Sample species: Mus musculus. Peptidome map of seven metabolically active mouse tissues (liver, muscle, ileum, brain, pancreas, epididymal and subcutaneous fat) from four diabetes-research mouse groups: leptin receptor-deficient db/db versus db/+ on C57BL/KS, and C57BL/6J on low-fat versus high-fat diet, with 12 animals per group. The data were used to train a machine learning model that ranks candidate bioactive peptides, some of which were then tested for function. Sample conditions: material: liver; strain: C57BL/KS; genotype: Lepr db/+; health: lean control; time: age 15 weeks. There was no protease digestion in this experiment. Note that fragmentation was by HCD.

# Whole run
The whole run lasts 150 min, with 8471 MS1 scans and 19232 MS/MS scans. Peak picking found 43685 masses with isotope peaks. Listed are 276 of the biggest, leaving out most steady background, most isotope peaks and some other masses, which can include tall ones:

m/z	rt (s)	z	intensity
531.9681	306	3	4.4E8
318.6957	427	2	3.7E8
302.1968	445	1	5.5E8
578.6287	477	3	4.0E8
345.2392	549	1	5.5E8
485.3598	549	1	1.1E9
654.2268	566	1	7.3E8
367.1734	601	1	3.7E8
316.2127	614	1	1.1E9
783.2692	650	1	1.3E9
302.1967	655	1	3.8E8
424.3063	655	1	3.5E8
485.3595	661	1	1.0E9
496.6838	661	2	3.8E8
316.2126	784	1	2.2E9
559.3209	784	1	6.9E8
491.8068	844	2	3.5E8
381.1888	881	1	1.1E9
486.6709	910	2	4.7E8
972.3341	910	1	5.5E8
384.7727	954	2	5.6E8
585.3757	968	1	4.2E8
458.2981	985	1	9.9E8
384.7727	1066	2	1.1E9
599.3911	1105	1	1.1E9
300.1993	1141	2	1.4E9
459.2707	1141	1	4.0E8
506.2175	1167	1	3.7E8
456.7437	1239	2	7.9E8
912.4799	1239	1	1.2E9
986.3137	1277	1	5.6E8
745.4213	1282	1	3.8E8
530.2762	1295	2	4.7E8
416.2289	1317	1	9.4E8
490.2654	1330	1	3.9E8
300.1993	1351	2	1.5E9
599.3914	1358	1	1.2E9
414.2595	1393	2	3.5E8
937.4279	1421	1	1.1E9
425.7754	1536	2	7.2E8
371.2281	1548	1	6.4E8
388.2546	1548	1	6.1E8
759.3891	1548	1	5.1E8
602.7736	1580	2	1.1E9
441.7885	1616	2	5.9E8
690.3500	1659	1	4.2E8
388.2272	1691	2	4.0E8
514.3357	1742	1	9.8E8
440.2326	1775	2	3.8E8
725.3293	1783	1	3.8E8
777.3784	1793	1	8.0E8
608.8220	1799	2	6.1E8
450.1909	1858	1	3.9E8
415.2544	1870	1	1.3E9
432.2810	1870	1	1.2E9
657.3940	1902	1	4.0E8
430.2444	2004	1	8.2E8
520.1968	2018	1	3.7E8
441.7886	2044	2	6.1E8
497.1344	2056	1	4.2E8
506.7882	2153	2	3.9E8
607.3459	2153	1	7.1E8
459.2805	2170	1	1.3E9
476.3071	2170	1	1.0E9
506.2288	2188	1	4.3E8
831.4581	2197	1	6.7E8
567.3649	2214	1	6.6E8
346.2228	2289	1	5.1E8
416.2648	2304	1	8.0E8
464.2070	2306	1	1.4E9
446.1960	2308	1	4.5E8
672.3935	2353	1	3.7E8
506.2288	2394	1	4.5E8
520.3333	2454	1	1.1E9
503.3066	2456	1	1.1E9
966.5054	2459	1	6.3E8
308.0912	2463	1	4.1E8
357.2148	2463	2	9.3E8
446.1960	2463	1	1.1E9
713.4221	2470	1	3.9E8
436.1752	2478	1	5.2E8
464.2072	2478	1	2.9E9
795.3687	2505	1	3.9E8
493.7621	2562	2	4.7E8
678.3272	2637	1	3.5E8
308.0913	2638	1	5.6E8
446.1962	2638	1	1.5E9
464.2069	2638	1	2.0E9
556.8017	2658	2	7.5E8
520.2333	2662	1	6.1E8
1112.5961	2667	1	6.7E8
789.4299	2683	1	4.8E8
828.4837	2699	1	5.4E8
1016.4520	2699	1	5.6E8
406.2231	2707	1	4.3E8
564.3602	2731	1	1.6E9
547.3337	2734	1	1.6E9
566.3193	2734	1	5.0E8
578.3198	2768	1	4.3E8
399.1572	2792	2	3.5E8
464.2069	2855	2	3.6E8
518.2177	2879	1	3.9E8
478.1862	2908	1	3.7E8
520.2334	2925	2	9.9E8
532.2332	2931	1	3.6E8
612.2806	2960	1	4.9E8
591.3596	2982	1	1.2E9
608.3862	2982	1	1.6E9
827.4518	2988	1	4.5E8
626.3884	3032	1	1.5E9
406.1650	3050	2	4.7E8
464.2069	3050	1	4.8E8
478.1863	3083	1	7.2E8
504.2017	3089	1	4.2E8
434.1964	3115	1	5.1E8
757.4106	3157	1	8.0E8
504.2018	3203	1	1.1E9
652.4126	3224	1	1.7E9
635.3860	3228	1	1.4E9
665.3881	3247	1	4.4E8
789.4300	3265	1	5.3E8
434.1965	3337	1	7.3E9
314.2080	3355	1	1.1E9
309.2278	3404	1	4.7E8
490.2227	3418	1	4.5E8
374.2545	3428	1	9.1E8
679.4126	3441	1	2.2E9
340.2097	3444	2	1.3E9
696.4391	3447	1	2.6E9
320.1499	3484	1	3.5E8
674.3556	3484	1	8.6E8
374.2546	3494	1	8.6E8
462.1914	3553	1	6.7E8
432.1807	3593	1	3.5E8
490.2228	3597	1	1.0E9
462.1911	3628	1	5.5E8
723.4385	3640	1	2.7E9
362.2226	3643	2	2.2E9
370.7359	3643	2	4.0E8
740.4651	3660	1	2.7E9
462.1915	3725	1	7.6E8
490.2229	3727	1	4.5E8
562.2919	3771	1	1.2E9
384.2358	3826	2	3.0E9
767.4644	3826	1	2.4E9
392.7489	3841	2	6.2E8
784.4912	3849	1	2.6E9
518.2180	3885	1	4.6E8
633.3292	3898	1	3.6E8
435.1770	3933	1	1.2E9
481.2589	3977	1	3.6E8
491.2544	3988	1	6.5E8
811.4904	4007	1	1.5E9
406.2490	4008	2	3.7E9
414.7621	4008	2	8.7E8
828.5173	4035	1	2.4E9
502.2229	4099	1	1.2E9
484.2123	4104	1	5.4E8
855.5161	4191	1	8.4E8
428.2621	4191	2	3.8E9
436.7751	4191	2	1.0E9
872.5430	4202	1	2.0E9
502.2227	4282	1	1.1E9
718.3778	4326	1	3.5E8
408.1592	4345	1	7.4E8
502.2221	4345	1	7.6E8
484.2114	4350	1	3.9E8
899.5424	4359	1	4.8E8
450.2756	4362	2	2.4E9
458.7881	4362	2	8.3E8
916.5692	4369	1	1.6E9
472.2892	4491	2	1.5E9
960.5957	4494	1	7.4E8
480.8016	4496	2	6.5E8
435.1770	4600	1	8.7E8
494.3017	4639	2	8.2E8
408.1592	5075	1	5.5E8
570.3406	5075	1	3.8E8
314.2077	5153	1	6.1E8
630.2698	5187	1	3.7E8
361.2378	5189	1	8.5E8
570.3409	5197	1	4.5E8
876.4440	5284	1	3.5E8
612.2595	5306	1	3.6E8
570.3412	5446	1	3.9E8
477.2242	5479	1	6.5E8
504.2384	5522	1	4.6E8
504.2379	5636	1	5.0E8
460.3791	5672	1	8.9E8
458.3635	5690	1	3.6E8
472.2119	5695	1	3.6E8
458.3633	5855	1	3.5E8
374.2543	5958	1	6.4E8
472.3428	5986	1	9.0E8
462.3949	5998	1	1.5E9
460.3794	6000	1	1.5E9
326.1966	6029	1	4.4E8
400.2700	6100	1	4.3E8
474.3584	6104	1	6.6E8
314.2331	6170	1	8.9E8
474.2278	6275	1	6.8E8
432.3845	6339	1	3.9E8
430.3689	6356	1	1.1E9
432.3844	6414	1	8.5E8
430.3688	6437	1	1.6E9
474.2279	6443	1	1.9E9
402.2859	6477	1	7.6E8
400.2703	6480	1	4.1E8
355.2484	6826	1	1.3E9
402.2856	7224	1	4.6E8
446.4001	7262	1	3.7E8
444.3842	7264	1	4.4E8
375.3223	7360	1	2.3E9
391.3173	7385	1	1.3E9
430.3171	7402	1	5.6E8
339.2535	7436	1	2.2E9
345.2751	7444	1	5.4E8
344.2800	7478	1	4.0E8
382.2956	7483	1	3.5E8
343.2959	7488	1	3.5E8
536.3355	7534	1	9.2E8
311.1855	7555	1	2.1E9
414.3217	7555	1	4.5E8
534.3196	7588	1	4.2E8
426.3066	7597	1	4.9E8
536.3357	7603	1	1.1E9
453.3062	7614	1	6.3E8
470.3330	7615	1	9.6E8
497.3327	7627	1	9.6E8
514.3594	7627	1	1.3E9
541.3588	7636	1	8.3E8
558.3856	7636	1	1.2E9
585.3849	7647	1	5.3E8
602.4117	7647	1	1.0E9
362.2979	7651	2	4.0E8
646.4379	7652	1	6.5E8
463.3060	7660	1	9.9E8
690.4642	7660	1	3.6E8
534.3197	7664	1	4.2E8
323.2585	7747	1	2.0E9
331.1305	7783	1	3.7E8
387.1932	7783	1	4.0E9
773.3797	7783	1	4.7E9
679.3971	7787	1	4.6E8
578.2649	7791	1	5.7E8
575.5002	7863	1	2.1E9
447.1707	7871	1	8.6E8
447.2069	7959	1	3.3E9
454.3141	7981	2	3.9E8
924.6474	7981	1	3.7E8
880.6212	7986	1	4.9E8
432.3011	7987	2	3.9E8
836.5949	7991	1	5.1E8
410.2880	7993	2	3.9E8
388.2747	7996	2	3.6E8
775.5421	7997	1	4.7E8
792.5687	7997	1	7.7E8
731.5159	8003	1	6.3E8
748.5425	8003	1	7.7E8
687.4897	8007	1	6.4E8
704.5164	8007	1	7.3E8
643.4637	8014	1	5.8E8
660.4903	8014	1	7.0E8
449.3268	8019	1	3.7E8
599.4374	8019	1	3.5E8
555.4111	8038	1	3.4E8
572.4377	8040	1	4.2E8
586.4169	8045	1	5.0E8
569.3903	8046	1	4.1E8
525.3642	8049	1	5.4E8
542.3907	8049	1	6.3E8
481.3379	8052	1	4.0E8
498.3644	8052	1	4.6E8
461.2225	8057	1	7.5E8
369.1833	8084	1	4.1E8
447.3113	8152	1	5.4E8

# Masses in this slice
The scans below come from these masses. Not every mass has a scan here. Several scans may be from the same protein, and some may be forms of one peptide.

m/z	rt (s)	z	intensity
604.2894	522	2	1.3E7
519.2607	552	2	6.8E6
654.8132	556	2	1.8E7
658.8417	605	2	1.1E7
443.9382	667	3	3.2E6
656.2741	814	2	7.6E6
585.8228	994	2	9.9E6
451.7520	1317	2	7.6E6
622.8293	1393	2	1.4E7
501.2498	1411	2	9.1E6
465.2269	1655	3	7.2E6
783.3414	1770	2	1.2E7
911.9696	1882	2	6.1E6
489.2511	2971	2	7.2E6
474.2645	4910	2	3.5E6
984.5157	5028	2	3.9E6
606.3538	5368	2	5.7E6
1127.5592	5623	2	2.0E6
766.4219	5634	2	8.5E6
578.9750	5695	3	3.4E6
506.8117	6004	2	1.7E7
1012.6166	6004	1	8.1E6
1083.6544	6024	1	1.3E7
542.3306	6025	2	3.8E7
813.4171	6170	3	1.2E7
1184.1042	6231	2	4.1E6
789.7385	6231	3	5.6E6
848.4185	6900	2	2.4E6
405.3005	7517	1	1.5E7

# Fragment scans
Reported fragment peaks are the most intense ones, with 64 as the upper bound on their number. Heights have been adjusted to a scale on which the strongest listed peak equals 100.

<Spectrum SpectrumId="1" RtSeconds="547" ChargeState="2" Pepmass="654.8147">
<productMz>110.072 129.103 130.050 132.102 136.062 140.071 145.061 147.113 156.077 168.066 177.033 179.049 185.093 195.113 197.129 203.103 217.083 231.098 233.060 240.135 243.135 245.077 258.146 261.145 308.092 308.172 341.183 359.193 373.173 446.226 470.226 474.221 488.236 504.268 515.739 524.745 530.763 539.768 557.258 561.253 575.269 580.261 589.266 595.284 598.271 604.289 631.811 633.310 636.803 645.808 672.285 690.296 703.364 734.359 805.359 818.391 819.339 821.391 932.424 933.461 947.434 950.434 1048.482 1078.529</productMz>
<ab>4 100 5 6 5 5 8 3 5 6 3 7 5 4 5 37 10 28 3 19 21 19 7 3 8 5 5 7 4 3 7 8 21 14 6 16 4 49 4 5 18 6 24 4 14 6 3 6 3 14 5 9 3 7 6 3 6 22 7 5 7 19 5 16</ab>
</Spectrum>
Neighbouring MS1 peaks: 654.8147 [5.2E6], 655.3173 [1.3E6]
Call: TEKESTEKDEL
Estimated probability: 99%
Matched peaks: y1 (132.10), y2 (261.15), y4 (504.27), y5 (633.31), y6 (734.36), y7 (821.39), y8 (950.43), y9 (1078.53), y9++ (539.77), y10++ (604.29), b2 (231.10), b3 (359.19), b4 (488.24), b5 (575.27), b7 (805.36), b8 (933.46), b9 (1048.48), b9++ (524.75), b10++ (589.27), y2-H2O (243.14), y8-H2O (932.42), y9-H2O++ (530.76), y10-H2O++ (595.28), b3-H2O (341.18), b4-H2O (470.23), b5-H2O (557.26), b9-H2O++ (515.74), b10-H2O++ (580.26), a2 (203.10), precursor-H2O++ (645.81), int. ES (217.08), int. EK-H2O (240.14), int. DE (245.08), int. EK (258.15), int. EKD (373.17), int. KEST (446.23), int. EKES (474.22)

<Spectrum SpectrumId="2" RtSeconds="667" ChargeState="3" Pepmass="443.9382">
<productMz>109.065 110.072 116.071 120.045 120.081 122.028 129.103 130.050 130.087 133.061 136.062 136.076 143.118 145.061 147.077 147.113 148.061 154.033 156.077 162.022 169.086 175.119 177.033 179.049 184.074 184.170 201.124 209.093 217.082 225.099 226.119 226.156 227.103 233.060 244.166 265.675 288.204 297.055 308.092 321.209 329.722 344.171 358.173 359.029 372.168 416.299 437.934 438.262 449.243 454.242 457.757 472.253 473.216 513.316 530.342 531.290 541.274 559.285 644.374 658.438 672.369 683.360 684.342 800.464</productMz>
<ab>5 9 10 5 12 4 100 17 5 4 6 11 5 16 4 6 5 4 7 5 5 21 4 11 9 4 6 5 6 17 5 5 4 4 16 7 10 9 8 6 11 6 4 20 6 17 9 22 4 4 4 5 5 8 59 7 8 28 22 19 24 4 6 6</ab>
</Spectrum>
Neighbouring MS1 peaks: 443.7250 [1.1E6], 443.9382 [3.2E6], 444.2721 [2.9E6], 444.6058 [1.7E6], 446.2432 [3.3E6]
Call: REVSSLKNKLR
Estimated probability: 99%
Matched peaks: y1 (175.12), y2 (288.20), y3 (416.30), y4 (530.34), y4++ (265.68), y5 (658.44), y5++ (329.72), b4 (472.25), b5 (559.29), b6 (672.37), b7 (800.46), b8++ (457.76), y4-NH3 (513.32), y5-NH3++ (321.21), b4-H2O (454.24), b5-H2O (541.27), b8-NH3++ (449.24), a5 (531.29), a6 (644.37), precursor-H2O+++ (437.93), precursor-NH3+++ (438.26)

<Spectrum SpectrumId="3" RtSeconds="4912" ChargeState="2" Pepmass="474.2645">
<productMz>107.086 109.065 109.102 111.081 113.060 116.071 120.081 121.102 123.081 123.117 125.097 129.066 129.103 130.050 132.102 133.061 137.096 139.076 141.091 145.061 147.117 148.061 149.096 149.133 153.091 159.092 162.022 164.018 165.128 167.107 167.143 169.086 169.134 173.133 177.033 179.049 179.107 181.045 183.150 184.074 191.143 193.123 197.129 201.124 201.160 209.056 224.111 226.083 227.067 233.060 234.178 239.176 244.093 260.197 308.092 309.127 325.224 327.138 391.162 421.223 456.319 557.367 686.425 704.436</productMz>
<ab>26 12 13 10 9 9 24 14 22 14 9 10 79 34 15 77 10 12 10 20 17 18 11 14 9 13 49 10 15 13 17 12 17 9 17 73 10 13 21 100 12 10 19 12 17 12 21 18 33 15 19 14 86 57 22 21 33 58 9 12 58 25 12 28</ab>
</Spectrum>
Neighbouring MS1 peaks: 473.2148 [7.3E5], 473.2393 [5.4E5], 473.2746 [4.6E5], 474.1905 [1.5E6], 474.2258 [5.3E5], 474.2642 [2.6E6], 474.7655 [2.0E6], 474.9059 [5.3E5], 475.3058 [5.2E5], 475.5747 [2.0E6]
Call: DQFTPVKI
Estimated probability: 90%
Matched peaks: y1 (132.10), y2 (260.20), y4 (456.32), y5 (557.37), y6 (704.44), b2 (244.09), b3 (391.16), y6-H2O (686.43), b2-H2O (226.08), b2-NH3 (227.07), int. PVK (325.22), imm(F) (120.08)

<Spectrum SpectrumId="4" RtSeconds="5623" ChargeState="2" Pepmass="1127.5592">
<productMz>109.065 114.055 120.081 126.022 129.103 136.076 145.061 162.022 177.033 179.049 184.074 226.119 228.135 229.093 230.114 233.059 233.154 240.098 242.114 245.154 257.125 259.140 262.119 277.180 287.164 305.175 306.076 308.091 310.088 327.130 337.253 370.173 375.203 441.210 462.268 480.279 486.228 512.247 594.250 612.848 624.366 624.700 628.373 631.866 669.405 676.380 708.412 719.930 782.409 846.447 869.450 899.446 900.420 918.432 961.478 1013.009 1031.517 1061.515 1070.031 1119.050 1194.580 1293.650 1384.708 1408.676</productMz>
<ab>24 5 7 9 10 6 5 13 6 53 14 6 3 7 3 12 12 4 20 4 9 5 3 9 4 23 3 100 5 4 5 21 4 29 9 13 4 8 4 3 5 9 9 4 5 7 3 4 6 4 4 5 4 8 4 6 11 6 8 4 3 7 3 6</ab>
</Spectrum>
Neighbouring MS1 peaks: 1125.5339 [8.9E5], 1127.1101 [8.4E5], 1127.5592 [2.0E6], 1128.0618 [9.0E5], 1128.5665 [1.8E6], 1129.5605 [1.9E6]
Call: (ac)-AQQAADKYLYVDKNFINNP
Estimated probability: 99%
Matched peaks: y2 (230.11), y7 (846.45), y8 (961.48), b1 (114.06), b2 (242.11), b3 (370.17), b4 (441.21), b5 (512.25), b8 (918.43), b9 (1031.52), b10 (1194.58), b11 (1293.65), b12 (1408.68), b15++ (899.45), b17++ (1013.01), b18++ (1070.03), y3-NH3 (327.13), b8-H2O (900.42), b18-NH3++ (1061.52), precursor-NH3++ (1119.05), int. NFI (375.20), imm(F) (120.08), imm(Y) (136.08)

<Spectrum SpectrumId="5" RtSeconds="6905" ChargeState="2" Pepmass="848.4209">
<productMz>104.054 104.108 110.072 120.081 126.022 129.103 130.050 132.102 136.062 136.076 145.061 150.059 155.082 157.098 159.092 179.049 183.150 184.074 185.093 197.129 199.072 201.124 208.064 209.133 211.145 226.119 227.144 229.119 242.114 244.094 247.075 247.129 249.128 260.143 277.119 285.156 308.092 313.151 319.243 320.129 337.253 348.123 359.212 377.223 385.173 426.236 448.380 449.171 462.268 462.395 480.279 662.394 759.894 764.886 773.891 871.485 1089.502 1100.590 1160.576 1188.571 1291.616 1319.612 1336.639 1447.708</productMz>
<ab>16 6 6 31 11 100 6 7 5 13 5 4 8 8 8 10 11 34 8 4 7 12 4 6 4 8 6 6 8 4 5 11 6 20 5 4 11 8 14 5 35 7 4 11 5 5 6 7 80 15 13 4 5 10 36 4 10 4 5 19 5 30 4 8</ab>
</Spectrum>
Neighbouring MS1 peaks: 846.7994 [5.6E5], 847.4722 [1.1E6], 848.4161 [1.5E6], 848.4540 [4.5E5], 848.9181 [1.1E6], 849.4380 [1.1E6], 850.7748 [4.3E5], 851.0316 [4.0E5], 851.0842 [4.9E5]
Call: (ac)-SSMTQNLREVMKVM
Estimated probability: 90%
Matched peaks: y1 (150.06), y2 (249.13), y3 (377.22), b1 (130.05), b3 (348.12), b4 (449.17), b9 (1089.50), b10 (1188.57), b11 (1319.61), b12 (1447.71), b13++ (773.89), y3-H2O (359.21), b2-H2O (199.07), b13-H2O++ (764.89), a3 (320.13), a10 (1160.58), a11 (1291.62), imm(M) (104.05)

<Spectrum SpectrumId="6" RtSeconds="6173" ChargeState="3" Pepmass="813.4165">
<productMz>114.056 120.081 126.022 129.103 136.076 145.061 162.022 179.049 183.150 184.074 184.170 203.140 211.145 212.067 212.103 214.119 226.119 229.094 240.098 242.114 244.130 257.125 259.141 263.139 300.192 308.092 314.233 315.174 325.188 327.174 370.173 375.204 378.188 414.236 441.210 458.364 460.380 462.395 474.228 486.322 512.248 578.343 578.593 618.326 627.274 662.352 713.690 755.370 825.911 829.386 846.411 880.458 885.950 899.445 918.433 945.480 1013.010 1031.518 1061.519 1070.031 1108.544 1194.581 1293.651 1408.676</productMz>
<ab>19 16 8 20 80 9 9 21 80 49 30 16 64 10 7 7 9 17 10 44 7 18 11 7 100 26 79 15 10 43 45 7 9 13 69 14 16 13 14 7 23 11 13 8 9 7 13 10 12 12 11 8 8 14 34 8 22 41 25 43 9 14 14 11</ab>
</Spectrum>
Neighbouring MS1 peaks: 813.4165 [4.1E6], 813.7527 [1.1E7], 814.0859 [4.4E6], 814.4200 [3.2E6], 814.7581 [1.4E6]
Against scan 4, the neutral mass is about 184.12 Da heavier. Recurring here: scan 4's b8, b9, b10, b11, b12, b15++, b17++ and b18++. Shifted by that mass: scan 4's y2 to 414.24 (y4 here).
Call: (ac)-AQQAADKYLYVDKNFINNPLA
Estimated probability: 99%
Matched peaks: y2 (203.14), y3 (300.19), y4 (414.24), b1 (114.06), b2 (242.11), b3 (370.17), b4 (441.21), b5 (512.25), b6 (627.27), b7 (755.37), b7++ (378.19), b8 (918.43), b9 (1031.52), b10 (1194.58), b11 (1293.65), b12 (1408.68), b14++ (825.91), b15++ (899.45), b17++ (1013.01), b18++ (1070.03), b18-NH3++ (1061.52), a2 (214.12), int. PL-CO (183.15), int. PL (211.15), int. NP (212.10), int. NN (229.09), int. DK (244.13), int. QQ (257.13), int. YV (263.14), int. NPL (325.19), int. NFI (375.20), imm(F) (120.08), imm(Y) (136.08)

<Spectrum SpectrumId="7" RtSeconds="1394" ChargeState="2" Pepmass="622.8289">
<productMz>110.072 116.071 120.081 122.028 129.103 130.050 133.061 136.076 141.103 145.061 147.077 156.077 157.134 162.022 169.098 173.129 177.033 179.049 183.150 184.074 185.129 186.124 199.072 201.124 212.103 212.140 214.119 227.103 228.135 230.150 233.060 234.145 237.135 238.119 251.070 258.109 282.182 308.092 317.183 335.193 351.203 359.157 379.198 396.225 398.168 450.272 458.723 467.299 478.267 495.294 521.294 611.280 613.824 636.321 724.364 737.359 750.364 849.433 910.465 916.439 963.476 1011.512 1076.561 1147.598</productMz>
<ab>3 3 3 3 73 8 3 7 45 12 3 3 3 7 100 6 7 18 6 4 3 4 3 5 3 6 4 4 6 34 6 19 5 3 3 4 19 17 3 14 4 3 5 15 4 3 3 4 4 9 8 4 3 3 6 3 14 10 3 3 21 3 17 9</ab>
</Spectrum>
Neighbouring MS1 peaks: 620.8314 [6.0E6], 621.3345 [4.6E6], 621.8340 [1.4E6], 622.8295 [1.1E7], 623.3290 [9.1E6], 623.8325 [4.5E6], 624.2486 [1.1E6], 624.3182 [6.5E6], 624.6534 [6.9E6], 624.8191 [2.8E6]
Call: PAINVNDSVTKS
Estimated probability: 99%
Matched peaks: y2 (234.15), y3 (335.19), y5 (521.29), y6 (636.32), y7 (750.36), y8 (849.43), y9 (963.48), y10 (1076.56), y11 (1147.60), b2 (169.10), b3 (282.18), b4 (396.23), b5 (495.29), b7 (724.36), b9 (910.47), b10 (1011.51), y3-H2O (317.18), b4-NH3 (379.20), b5-NH3 (478.27), a2 (141.10), a5 (467.30), precursor-H2O++ (613.82), int. AI-CO (157.13), int. VT-CO (173.13), int. AI (185.13), int. NV-CO (186.12), int. VT (201.12), int. TK-H2O (212.14), int. NV (214.12), int. IN (228.14), int. TK (230.15)

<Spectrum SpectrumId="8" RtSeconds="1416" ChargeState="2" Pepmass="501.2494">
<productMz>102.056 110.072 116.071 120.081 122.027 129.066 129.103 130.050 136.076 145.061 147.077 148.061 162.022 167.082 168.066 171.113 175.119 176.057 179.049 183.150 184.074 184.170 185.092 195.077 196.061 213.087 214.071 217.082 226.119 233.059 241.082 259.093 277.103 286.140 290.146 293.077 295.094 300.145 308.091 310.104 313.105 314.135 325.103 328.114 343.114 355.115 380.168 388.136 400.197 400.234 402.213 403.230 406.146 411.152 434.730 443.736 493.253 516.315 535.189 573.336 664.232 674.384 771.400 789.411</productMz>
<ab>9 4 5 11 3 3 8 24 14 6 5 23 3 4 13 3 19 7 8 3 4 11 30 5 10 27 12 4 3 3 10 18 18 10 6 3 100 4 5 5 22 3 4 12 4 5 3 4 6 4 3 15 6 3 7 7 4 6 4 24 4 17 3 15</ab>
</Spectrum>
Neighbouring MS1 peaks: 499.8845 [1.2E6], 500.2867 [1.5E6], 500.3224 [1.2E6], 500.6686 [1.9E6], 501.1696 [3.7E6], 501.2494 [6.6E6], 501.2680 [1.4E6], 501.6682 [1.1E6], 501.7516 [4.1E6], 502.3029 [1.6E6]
Call: DPDTGIIDR
Estimated probability: 99%
Matched peaks: y1 (175.12), y2 (290.15), y3 (403.23), y4 (516.32), y5 (573.34), y6 (674.38), y7 (789.41), y8++ (443.74), b2 (213.09), b3 (328.11), y7-H2O (771.40), y8-H2O++ (434.73), b2-H2O (195.08), b3-H2O (310.10), b4-H2O (411.15), a2 (185.09), int. PDT (314.14)

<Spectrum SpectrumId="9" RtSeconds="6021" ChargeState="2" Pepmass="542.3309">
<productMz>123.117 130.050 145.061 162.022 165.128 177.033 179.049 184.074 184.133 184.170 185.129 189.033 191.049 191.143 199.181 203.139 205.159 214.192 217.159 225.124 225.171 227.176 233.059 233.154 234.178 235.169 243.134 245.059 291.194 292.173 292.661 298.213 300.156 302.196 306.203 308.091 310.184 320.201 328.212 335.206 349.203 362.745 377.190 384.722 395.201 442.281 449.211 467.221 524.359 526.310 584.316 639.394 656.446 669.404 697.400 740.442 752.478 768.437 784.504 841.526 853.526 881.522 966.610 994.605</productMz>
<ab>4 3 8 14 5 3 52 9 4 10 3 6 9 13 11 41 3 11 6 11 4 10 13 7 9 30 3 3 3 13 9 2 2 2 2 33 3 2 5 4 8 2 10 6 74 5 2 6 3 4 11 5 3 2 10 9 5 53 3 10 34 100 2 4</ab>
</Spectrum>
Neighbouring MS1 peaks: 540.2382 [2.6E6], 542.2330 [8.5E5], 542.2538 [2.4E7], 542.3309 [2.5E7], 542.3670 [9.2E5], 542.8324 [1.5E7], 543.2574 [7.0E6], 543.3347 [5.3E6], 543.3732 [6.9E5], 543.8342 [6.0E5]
Call: (ac)-SLGQRLALLA
Estimated probability: 99%
Matched peaks: y2 (203.14), y6 (656.45), y7 (784.50), y8 (841.53), b1 (130.05), b2 (243.13), b3 (300.16), b5 (584.32), b5++ (292.66), b6 (697.40), b6++ (349.20), b7 (768.44), b7++ (384.72), b8 (881.52), b9 (994.61), y2-H2O (185.13), y3-H2O (298.21), b2-H2O (225.12), a6 (669.40), a7 (740.44), a8 (853.53), a9 (966.61)

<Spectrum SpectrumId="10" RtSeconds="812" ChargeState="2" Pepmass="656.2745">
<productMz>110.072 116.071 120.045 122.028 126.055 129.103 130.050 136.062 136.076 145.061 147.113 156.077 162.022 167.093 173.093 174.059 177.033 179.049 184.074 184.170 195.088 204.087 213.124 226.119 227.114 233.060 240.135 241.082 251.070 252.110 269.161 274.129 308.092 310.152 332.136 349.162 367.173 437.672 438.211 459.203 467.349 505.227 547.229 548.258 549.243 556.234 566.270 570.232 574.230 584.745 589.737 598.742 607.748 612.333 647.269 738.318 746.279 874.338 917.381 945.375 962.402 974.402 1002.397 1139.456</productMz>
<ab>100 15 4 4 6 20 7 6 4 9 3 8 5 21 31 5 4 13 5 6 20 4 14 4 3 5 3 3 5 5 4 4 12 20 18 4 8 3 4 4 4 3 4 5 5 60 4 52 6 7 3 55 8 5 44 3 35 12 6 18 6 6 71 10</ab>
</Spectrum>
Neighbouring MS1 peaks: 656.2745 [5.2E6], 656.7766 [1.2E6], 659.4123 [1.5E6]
Call: (ac)-MERDGDQAGHGP
Estimated probability: 99%
Matched peaks: y1 (116.07), y2 (173.09), y3 (310.15), y4 (367.17), y5 (438.21), y6 (566.27), y8 (738.32), y10++ (505.23), b1 (174.06), b3 (459.20), b4 (574.23), b6 (746.28), b7 (874.34), b7++ (437.67), b8 (945.38), b9 (1002.40), b10 (1139.46), b10++ (570.23), b11++ (598.74), y4-H2O (349.16), y6-NH3 (549.24), b11-H2O++ (589.74), a8 (917.38), a9 (974.40), precursor-H2O++ (647.27), int. GH-CO (167.09), int. GH (195.09), int. GHG (252.11), imm(H) (110.07)

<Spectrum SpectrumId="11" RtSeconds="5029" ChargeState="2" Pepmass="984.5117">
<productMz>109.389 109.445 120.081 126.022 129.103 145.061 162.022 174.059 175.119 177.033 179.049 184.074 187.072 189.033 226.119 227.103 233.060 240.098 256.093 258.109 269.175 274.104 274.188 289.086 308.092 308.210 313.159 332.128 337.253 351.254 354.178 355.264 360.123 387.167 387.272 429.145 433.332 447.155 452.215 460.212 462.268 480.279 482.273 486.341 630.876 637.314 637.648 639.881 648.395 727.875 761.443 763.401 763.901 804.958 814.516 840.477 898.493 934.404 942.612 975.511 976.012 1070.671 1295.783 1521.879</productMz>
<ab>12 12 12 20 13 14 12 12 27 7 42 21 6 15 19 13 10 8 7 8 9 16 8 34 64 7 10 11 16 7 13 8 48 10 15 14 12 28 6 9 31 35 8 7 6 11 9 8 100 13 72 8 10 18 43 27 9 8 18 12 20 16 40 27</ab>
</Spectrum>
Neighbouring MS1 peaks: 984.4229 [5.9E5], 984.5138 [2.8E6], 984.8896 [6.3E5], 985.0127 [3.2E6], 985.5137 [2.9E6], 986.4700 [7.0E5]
Call: (ac)-MDASPEPQQKGGTLVLVR
Estimated probability: 99%
Matched peaks: y1 (175.12), y2 (274.19), y3 (387.27), y4 (486.34), y8 (814.52), y9 (942.61), y10 (1070.67), y12 (1295.78), y12++ (648.40), y14 (1521.88), y14++ (761.44), y15++ (804.96), y16++ (840.48), b1 (174.06), b2 (289.09), b3 (360.12), b4 (447.16), y12-NH3++ (639.88), b4-H2O (429.15), a3 (332.13), precursor-H2O++ (975.51), precursor-NH3++ (976.01), int. DA (187.07), int. PQ (226.12), int. PE (227.10), int. DAS-H2O (256.09), int. DAS (274.10), int. PQQ (354.18), int. PEPQ (452.22), int. PQQK (482.27)

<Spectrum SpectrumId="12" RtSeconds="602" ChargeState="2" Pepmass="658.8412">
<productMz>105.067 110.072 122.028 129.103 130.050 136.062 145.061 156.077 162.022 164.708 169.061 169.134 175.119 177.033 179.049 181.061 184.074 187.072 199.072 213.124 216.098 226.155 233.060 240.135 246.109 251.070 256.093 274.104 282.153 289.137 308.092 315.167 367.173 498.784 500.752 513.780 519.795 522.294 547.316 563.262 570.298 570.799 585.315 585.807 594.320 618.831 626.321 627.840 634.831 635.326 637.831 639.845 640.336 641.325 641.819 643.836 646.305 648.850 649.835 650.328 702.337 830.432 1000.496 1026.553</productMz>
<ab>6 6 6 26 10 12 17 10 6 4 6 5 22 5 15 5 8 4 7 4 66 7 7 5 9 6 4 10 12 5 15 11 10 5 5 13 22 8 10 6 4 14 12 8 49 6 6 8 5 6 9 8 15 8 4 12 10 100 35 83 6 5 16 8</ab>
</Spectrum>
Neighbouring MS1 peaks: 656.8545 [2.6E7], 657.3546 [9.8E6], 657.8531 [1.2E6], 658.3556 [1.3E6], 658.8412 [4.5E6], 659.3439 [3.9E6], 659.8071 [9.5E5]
Call: (ac)-SGSPVKRQRME
Estimated probability: 99%
Matched peaks: y4 (563.26), y8++ (522.29), y10++ (594.32), b1 (130.05), b2 (187.07), b3 (274.10), b9++ (519.80), b10++ (585.32), y5-NH3 (702.34), y6-NH3 (830.43), y8-NH3 (1026.55), y8-NH3++ (513.78), y10-NH3++ (585.81), b2-H2O (169.06), b3-H2O (256.09), a3 (246.11), precursor-H2O++ (649.84), precursor-NH3++ (650.33)

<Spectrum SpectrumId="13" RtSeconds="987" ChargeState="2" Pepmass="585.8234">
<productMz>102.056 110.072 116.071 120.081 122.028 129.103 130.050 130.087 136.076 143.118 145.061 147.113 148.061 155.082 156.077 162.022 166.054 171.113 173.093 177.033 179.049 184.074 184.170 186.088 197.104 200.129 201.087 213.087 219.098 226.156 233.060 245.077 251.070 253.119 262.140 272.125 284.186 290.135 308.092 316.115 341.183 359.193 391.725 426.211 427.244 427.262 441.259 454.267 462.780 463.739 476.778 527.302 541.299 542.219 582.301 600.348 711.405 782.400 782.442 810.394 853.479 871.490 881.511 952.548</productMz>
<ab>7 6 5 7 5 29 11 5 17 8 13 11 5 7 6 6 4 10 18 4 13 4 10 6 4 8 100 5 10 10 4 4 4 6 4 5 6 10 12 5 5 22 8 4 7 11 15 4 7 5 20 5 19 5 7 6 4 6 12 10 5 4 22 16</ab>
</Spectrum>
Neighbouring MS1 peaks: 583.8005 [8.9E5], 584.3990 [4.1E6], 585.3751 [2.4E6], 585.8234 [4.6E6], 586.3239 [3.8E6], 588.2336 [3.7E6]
Call: PKKLDEAVAEA
Estimated probability: 99%
Matched peaks: y2 (219.10), y3 (290.14), b2 (226.16), b6 (711.41), b7 (782.44), b7++ (391.73), b8 (881.51), b8++ (441.26), b9 (952.55), b9++ (476.78), b10++ (541.30), y2-H2O (201.09), y3-H2O (272.13), int. DEA (316.12), imm(E) (102.06)

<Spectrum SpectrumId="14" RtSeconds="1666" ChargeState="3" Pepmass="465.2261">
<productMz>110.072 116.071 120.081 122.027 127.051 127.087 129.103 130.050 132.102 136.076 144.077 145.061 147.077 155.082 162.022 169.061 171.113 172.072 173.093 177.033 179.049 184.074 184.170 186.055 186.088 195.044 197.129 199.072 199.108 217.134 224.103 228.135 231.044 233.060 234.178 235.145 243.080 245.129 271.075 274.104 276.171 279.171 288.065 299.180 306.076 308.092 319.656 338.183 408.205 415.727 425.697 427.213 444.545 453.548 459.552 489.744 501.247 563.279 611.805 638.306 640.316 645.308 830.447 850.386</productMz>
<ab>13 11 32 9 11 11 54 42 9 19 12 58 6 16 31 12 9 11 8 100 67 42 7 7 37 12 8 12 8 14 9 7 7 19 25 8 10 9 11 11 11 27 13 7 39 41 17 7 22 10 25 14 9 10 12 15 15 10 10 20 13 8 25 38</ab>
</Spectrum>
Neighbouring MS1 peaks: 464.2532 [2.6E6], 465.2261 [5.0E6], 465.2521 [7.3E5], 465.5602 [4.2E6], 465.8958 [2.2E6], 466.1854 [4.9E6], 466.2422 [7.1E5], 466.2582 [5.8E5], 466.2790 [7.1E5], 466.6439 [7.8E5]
Call: NGPFKPDHYRY
Estimated probability: 99%
Matched peaks: y2 (338.18), y3 (501.25), y4 (638.31), y4++ (319.66), y6 (850.39), y6++ (425.70), y7++ (489.74), y8++ (563.28), y9++ (611.81), y9+++ (408.21), y10++ (640.32), y10+++ (427.21), b2 (172.07), a2 (144.08), precursor-NH3+++ (459.55), imm(H) (110.07), imm(F) (120.08), imm(Y) (136.08)

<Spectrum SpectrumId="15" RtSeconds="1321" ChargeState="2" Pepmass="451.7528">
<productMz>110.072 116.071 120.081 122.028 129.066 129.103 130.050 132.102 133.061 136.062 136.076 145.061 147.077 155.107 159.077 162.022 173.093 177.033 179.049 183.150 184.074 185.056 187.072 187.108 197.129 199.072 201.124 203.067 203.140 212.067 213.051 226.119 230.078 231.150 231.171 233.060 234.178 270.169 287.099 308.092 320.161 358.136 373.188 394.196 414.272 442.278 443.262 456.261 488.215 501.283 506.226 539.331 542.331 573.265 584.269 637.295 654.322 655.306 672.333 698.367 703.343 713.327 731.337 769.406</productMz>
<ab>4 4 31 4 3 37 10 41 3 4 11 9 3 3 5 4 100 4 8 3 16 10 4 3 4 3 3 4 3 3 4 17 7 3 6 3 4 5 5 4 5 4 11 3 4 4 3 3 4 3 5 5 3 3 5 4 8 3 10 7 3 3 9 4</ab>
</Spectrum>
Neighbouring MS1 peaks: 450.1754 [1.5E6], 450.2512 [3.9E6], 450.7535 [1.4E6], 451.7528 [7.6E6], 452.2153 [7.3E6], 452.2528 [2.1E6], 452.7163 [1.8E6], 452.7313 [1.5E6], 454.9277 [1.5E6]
Call: DNGAKSVVL
Estimated probability: 99%
Matched peaks: y1 (132.10), y2 (231.17), b2 (230.08), b3 (287.10), b4 (358.14), b6 (573.27), b7 (672.33), b2-H2O (212.07), b2-NH3 (213.05), b7-H2O (654.32), b7-NH3 (655.31)

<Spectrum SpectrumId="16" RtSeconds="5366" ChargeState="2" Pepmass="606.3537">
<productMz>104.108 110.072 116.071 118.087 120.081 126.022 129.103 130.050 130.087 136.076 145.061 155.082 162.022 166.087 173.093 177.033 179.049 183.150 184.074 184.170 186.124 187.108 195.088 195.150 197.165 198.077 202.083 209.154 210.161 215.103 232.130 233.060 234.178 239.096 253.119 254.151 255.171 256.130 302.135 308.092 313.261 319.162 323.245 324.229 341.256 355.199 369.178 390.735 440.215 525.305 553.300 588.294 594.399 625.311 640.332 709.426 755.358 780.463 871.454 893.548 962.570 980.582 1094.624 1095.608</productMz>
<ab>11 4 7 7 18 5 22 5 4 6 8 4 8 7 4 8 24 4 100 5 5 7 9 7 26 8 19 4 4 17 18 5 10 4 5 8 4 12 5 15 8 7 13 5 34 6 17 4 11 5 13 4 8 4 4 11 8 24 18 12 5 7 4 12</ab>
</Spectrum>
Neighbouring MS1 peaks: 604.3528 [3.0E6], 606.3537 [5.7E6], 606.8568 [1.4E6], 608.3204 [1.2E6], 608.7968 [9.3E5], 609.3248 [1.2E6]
Call: KVLPGVDALSNV
Estimated probability: 99%
Matched peaks: y1 (118.09), y2 (232.13), y3 (319.16), y9 (871.45), b3 (341.26), b6 (594.40), b7 (709.43), b8 (780.46), b8++ (390.74), b9 (893.55), b10 (980.58), b11 (1094.62), y2-NH3 (215.10), y3-NH3 (302.14), b2-H2O (210.16), b3-H2O (323.25), b3-NH3 (324.23), b10-H2O (962.57), a3 (313.26), int. PGV (254.15), int. PGVD (369.18), int. PGVDA (440.22), int. PGVDAL (553.30)

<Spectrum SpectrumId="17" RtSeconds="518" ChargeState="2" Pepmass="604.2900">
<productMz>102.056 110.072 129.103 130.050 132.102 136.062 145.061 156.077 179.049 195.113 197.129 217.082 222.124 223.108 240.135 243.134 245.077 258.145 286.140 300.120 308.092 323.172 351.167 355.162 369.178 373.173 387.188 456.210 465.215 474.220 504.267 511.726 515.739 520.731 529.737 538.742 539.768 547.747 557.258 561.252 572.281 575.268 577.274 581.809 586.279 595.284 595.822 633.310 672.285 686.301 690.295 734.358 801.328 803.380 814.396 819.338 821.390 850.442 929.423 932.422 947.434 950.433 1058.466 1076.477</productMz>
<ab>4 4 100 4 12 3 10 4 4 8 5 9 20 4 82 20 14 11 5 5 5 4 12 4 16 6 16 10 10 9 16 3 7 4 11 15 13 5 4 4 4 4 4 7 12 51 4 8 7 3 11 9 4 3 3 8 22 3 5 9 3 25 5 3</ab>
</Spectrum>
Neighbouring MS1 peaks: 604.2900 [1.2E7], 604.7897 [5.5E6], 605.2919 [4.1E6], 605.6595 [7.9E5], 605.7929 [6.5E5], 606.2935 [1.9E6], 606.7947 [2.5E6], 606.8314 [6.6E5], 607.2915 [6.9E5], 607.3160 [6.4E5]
Compared with scan 1, this peptide measures about 101.05 Da lighter. The peaks in common include that scan's y1, y4, y5, y6, y7, y8 and y9++. Shifted by that mass, divided by the ion's charge: scan 1's b3 to 258.15 (b2 here), b4 to 387.19 (b3 here), b5 to 474.22 (b4 here), b9 to 947.43 (b8 here), b10++ to 538.74 (b9++ here).
Call: EKESTEKDEL
Estimated probability: 99%
Matched peaks: y1 (132.10), y4 (504.27), y5 (633.31), y6 (734.36), y7 (821.39), y8 (950.43), y9++ (539.77), b2 (258.15), b3 (387.19), b4 (474.22), b5 (575.27), b8 (947.43), b9 (1076.48), b9++ (538.74), y2-H2O (243.13), y7-H2O (803.38), y8-H2O (932.42), b2-H2O (240.14), b3-H2O (369.18), b4-H2O (456.21), b5-H2O (557.26), b6-H2O (686.30), b7-H2O (814.40), b8-H2O (929.42), b8-H2O++ (465.22), b9-H2O (1058.47), b9-H2O++ (529.74), a1 (102.06), precursor-H2O++ (595.28), int. ES (217.08), int. DE (245.08), int. EKD-H2O (355.16), int. EKD (373.17)

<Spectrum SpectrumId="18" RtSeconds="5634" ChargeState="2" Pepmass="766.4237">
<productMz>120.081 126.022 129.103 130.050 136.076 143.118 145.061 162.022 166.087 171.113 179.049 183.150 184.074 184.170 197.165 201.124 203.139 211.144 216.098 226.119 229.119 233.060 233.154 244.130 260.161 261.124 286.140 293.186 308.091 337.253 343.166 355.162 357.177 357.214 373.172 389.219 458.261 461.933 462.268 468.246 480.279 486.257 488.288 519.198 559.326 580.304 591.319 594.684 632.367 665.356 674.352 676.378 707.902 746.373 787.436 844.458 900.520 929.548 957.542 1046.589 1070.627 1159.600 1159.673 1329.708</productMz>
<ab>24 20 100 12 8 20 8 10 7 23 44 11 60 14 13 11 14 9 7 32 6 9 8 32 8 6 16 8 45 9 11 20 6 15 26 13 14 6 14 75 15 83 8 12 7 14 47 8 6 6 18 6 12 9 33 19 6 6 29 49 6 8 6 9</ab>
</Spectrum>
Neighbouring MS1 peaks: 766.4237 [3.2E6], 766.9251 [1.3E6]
Call: (ac)-SDKLPYKVADIGLA
Estimated probability: 99%
Matched peaks: y2 (203.14), y3 (260.16), y10 (1046.59), y11 (1159.67), b1 (130.05), b3 (373.17), b4 (486.26), b6 (746.37), b10 (1159.60), b10++ (580.30), b12 (1329.71), b12++ (665.36), b3-H2O (355.16), b4-H2O (468.25), a4 (458.26), int. VAD (286.14), int. ADIG (357.18), int. DKL (357.21), int. PYK (389.22), int. PYKV (488.29), int. PYKVA (559.33), int. PYKVAD (674.35), imm(Y) (136.08)

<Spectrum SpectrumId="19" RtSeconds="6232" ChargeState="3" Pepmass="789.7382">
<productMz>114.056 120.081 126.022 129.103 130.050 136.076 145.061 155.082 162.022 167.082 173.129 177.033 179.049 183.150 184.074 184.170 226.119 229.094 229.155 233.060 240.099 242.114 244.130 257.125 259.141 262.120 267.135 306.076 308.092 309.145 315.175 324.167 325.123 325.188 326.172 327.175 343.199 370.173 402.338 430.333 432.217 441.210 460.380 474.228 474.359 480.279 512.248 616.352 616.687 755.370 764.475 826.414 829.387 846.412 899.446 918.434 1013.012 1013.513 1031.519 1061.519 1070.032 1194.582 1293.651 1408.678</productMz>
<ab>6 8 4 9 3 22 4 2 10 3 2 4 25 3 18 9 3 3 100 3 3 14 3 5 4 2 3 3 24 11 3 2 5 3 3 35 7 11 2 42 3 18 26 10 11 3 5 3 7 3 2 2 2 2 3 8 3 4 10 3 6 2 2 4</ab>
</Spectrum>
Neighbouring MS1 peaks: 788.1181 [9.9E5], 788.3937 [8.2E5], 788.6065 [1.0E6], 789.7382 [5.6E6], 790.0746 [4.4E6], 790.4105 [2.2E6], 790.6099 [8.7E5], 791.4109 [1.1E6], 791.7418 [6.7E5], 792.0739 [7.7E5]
Against scan 6, the neutral mass is about 71.03 Da lighter. The peaks in common include that scan's b8, b9, b10, b11, b12, b15++, b17++ and b18++. Shifted by that mass: scan 6's y3 to 229.16 (y2 here), y4 to 343.20 (y3 here).
Call: (ac)-AQQAADKYLYVDKNFINNPL
Estimated probability: 99%
Matched peaks: y2 (229.16), y3 (343.20), b1 (114.06), b2 (242.11), b3 (370.17), b4 (441.21), b5 (512.25), b7 (755.37), b8 (918.43), b9 (1031.52), b10 (1194.58), b11 (1293.65), b12 (1408.68), b15++ (899.45), b17++ (1013.01), b18++ (1070.03), y3-H2O (325.19), y3-NH3 (326.17), b9-H2O (1013.51), b18-NH3++ (1061.52), int. NN (229.09), int. DK (244.13), int. QQ (257.13), int. NF (262.12), imm(F) (120.08), imm(Y) (136.08)

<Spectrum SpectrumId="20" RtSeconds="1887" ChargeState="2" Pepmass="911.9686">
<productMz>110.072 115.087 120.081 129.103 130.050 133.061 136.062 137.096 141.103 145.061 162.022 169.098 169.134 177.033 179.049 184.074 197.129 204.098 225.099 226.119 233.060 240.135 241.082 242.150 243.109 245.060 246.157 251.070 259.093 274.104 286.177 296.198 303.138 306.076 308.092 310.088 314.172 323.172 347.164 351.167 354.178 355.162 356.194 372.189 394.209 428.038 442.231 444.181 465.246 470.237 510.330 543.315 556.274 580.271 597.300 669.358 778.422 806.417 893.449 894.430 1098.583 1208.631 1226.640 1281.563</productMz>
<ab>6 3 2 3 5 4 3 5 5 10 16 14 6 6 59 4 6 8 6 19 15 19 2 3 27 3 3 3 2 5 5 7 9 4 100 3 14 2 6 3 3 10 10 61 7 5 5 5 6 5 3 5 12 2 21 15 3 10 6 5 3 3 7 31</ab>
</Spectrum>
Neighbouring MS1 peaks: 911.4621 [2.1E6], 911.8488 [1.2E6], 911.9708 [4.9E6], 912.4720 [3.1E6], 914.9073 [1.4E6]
Call: PVVLTSGTGSQAQPQPAAN
Estimated probability: 90%
Matched peaks: y1 (133.06), y2 (204.10), y4 (372.19), y6 (597.30), b2 (197.13), b3 (296.20), b5 (510.33), b12 (1098.58), b13 (1226.64), y4-H2O (354.18), y4-NH3 (355.16), y6-NH3 (580.27), b13-H2O (1208.63), a2 (169.13), int. PAA (240.14), int. PQP (323.17), int. PQPA (394.21), int. PQPAA (465.25)

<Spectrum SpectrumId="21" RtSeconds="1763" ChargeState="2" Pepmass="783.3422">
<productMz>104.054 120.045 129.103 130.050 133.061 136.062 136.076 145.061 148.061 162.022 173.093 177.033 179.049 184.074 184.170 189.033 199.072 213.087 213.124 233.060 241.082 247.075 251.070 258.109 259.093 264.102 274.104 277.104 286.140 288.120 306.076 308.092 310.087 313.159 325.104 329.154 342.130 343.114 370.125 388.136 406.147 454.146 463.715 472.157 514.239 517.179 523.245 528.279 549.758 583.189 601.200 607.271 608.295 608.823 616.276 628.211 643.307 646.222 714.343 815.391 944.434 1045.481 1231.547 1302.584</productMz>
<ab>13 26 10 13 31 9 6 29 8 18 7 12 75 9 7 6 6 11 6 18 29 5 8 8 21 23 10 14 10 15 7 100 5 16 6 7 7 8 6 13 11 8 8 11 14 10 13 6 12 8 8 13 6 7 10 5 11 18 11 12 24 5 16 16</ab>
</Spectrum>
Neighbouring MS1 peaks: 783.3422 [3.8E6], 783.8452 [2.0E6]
Call: RELEDATETADAMN
Estimated probability: 99%
Matched peaks: y1 (133.06), y2 (264.10), b4 (528.28), b5 (643.31), b6 (714.34), b7 (815.39), b8 (944.43), b9 (1045.48), b9++ (523.25), b11 (1231.55), b11++ (616.28), b12 (1302.58), y2-NH3 (247.08), b8-H2O++ (463.72), b9-H2O++ (514.24), b10-H2O++ (549.76), b11-H2O++ (607.27), int. ADA (258.11), int. DAT (288.12), imm(M) (104.05)

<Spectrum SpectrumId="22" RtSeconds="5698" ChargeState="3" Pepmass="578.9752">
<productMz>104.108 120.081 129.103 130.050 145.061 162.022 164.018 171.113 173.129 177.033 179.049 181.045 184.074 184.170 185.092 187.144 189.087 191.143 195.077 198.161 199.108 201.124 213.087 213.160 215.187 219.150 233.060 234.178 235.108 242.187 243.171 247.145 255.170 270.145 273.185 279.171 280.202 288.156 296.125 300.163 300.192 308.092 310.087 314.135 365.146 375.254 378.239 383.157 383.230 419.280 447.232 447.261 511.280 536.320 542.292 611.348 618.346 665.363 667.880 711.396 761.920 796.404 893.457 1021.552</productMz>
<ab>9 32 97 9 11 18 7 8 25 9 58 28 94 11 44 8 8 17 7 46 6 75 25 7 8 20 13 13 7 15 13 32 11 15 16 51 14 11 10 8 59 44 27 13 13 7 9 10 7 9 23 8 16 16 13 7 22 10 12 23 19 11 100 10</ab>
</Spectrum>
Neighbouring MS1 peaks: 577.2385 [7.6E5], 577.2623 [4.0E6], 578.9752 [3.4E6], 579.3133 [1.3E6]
Call: DPTSVTLKPMEIRTF
Estimated probability: 99%
Matched peaks: y4 (536.32), y5 (665.36), y6 (796.40), y7 (893.46), y7++ (447.23), y8 (1021.55), y8++ (511.28), y10++ (618.35), y11++ (667.88), y12++ (711.40), y13++ (761.92), b2 (213.09), b3 (314.14), b2-H2O (195.08), b3-H2O (296.13), b4-H2O (383.16), a2 (185.09), int. TSV-H2O (270.15), int. TSV (288.16), imm(F) (120.08)

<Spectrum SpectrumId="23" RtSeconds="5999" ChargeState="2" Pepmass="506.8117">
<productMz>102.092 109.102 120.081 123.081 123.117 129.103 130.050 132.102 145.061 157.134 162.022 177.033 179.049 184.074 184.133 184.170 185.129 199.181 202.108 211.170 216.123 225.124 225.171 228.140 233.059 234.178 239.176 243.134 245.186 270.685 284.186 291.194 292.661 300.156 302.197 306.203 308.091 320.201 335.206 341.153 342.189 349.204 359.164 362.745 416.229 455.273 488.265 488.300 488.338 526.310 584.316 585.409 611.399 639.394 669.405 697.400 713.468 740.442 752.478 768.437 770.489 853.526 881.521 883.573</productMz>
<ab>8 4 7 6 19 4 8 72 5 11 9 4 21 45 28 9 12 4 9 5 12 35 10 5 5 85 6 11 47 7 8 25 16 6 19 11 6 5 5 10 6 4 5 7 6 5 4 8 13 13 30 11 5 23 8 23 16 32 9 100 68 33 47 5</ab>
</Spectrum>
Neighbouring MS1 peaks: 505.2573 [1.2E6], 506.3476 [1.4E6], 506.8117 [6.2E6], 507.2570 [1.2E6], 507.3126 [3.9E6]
Relative to scan 9, the neutral mass is about 71.04 Da lighter. Recurring here: scan 9's b2, b3, b5, b5++, b6, b6++, b7 and b8. Shifted by that mass: scan 9's y2 to 132.10 (y1 here), y6 to 585.41 (y5 here), y7 to 713.47 (y6 here), y8 to 770.49 (y7 here).
Call: (ac)-SLGQRLALL
Estimated probability: 99%
Matched peaks: y1 (132.10), y2 (245.19), y5 (585.41), y6 (713.47), y7 (770.49), y8 (883.57), b1 (130.05), b2 (243.13), b3 (300.16), b5 (584.32), b5++ (292.66), b6 (697.40), b6++ (349.20), b7 (768.44), b8 (881.52), b2-H2O (225.12), a6 (669.41), a7 (740.44), a8 (853.53), int. LA-CO (157.13), int. LA (185.13), int. GQR (342.19), int. LGQR (455.27)

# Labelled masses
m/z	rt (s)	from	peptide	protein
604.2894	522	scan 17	EKESTEKDEL	Hsp90b1
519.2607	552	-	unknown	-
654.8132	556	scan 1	TEKESTEKDEL	Hsp90b1
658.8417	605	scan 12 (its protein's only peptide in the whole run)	(ac)-SGSPVKRQRME	Taldo1 (rests on one peptide)
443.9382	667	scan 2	REVSSLKNKLR	Myh9
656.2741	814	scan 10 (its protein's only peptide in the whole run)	(ac)-MERDGDQAGHGP	Enpp1 (rests on one peptide)
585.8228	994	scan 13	PKKLDEAVAEA	Ahcy
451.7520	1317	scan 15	DNGAKSVVL	Pgk1 (or a close relative)
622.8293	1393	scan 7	PAINVNDSVTKS	Ahcy
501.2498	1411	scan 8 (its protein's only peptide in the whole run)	DPDTGIIDR	Mtarc2 (rests on one peptide)
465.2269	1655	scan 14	NGPFKPDHYRY	Ahcy
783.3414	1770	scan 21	RELEDATETADAMN	Myh9
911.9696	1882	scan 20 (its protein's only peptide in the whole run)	PVVLTSGTGSQAQPQPAAN	Pum1 (rests on one peptide)
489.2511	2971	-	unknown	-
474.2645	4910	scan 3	DQFTPVKI	Capza2 (or a close relative)
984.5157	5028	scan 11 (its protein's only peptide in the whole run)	(ac)-MDASPEPQQKGGTLVLVR	Slc26a1 (rests on one peptide)
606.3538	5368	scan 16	KVLPGVDALSNV	Pgk1
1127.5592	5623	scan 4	(ac)-AQQAADKYLYVDKNFINNP	Myh9
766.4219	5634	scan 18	(ac)-SDKLPYKVADIGLA	Ahcy
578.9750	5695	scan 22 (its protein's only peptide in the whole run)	DPTSVTLKPMEIRTF	Man2b1 (rests on one peptide)
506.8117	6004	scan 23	(ac)-SLGQRLALL	Sgpp1
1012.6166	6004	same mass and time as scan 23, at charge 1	(ac)-SLGQRLALL	Sgpp1
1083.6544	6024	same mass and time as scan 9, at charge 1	(ac)-SLGQRLALLA	Sgpp1
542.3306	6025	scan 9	(ac)-SLGQRLALLA	Sgpp1
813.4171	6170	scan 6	(ac)-AQQAADKYLYVDKNFINNPLA	Myh9
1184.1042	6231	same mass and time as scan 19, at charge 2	(ac)-AQQAADKYLYVDKNFINNPL	Myh9
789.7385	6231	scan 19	(ac)-AQQAADKYLYVDKNFINNPL	Myh9
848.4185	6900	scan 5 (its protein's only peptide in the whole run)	(ac)-SSMTQNLREVMKVM	Acot13 (rests on one peptide)
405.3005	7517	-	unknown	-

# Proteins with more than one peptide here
- Scans 1 and 17: 2 peptides of Endoplasmin (Hsp90b1, P08113). These scans cover residues 792-802 of its 802 residues.
- Scans 2, 4, 6, 19 and 21: 5 peptides of Myosin-9 (Myh9, Q8VDD5). These scans cover residues 2-22 and 1898-1922 of its 1960 residues.
- Scans 7, 13, 14 and 18: 4 peptides of Adenosylhomocysteinase (Ahcy, P50247). These scans cover residues 2-15, 176-187, 387-397 and 422-432 of its 432 residues.
- Scans 9 and 23: 2 peptides of Sphingosine-1-phosphate phosphatase 1 (Sgpp1, Q9JI99). These scans cover residues 2-11 of its 430 residues.
- Scans 15 and 16: 2 peptides of Phosphoglycerate kinase 1 (Pgk1, P09411). These scans cover residues 52-60 and 406-417 of its 417 residues. 1 of the peptides could also come from a close relative.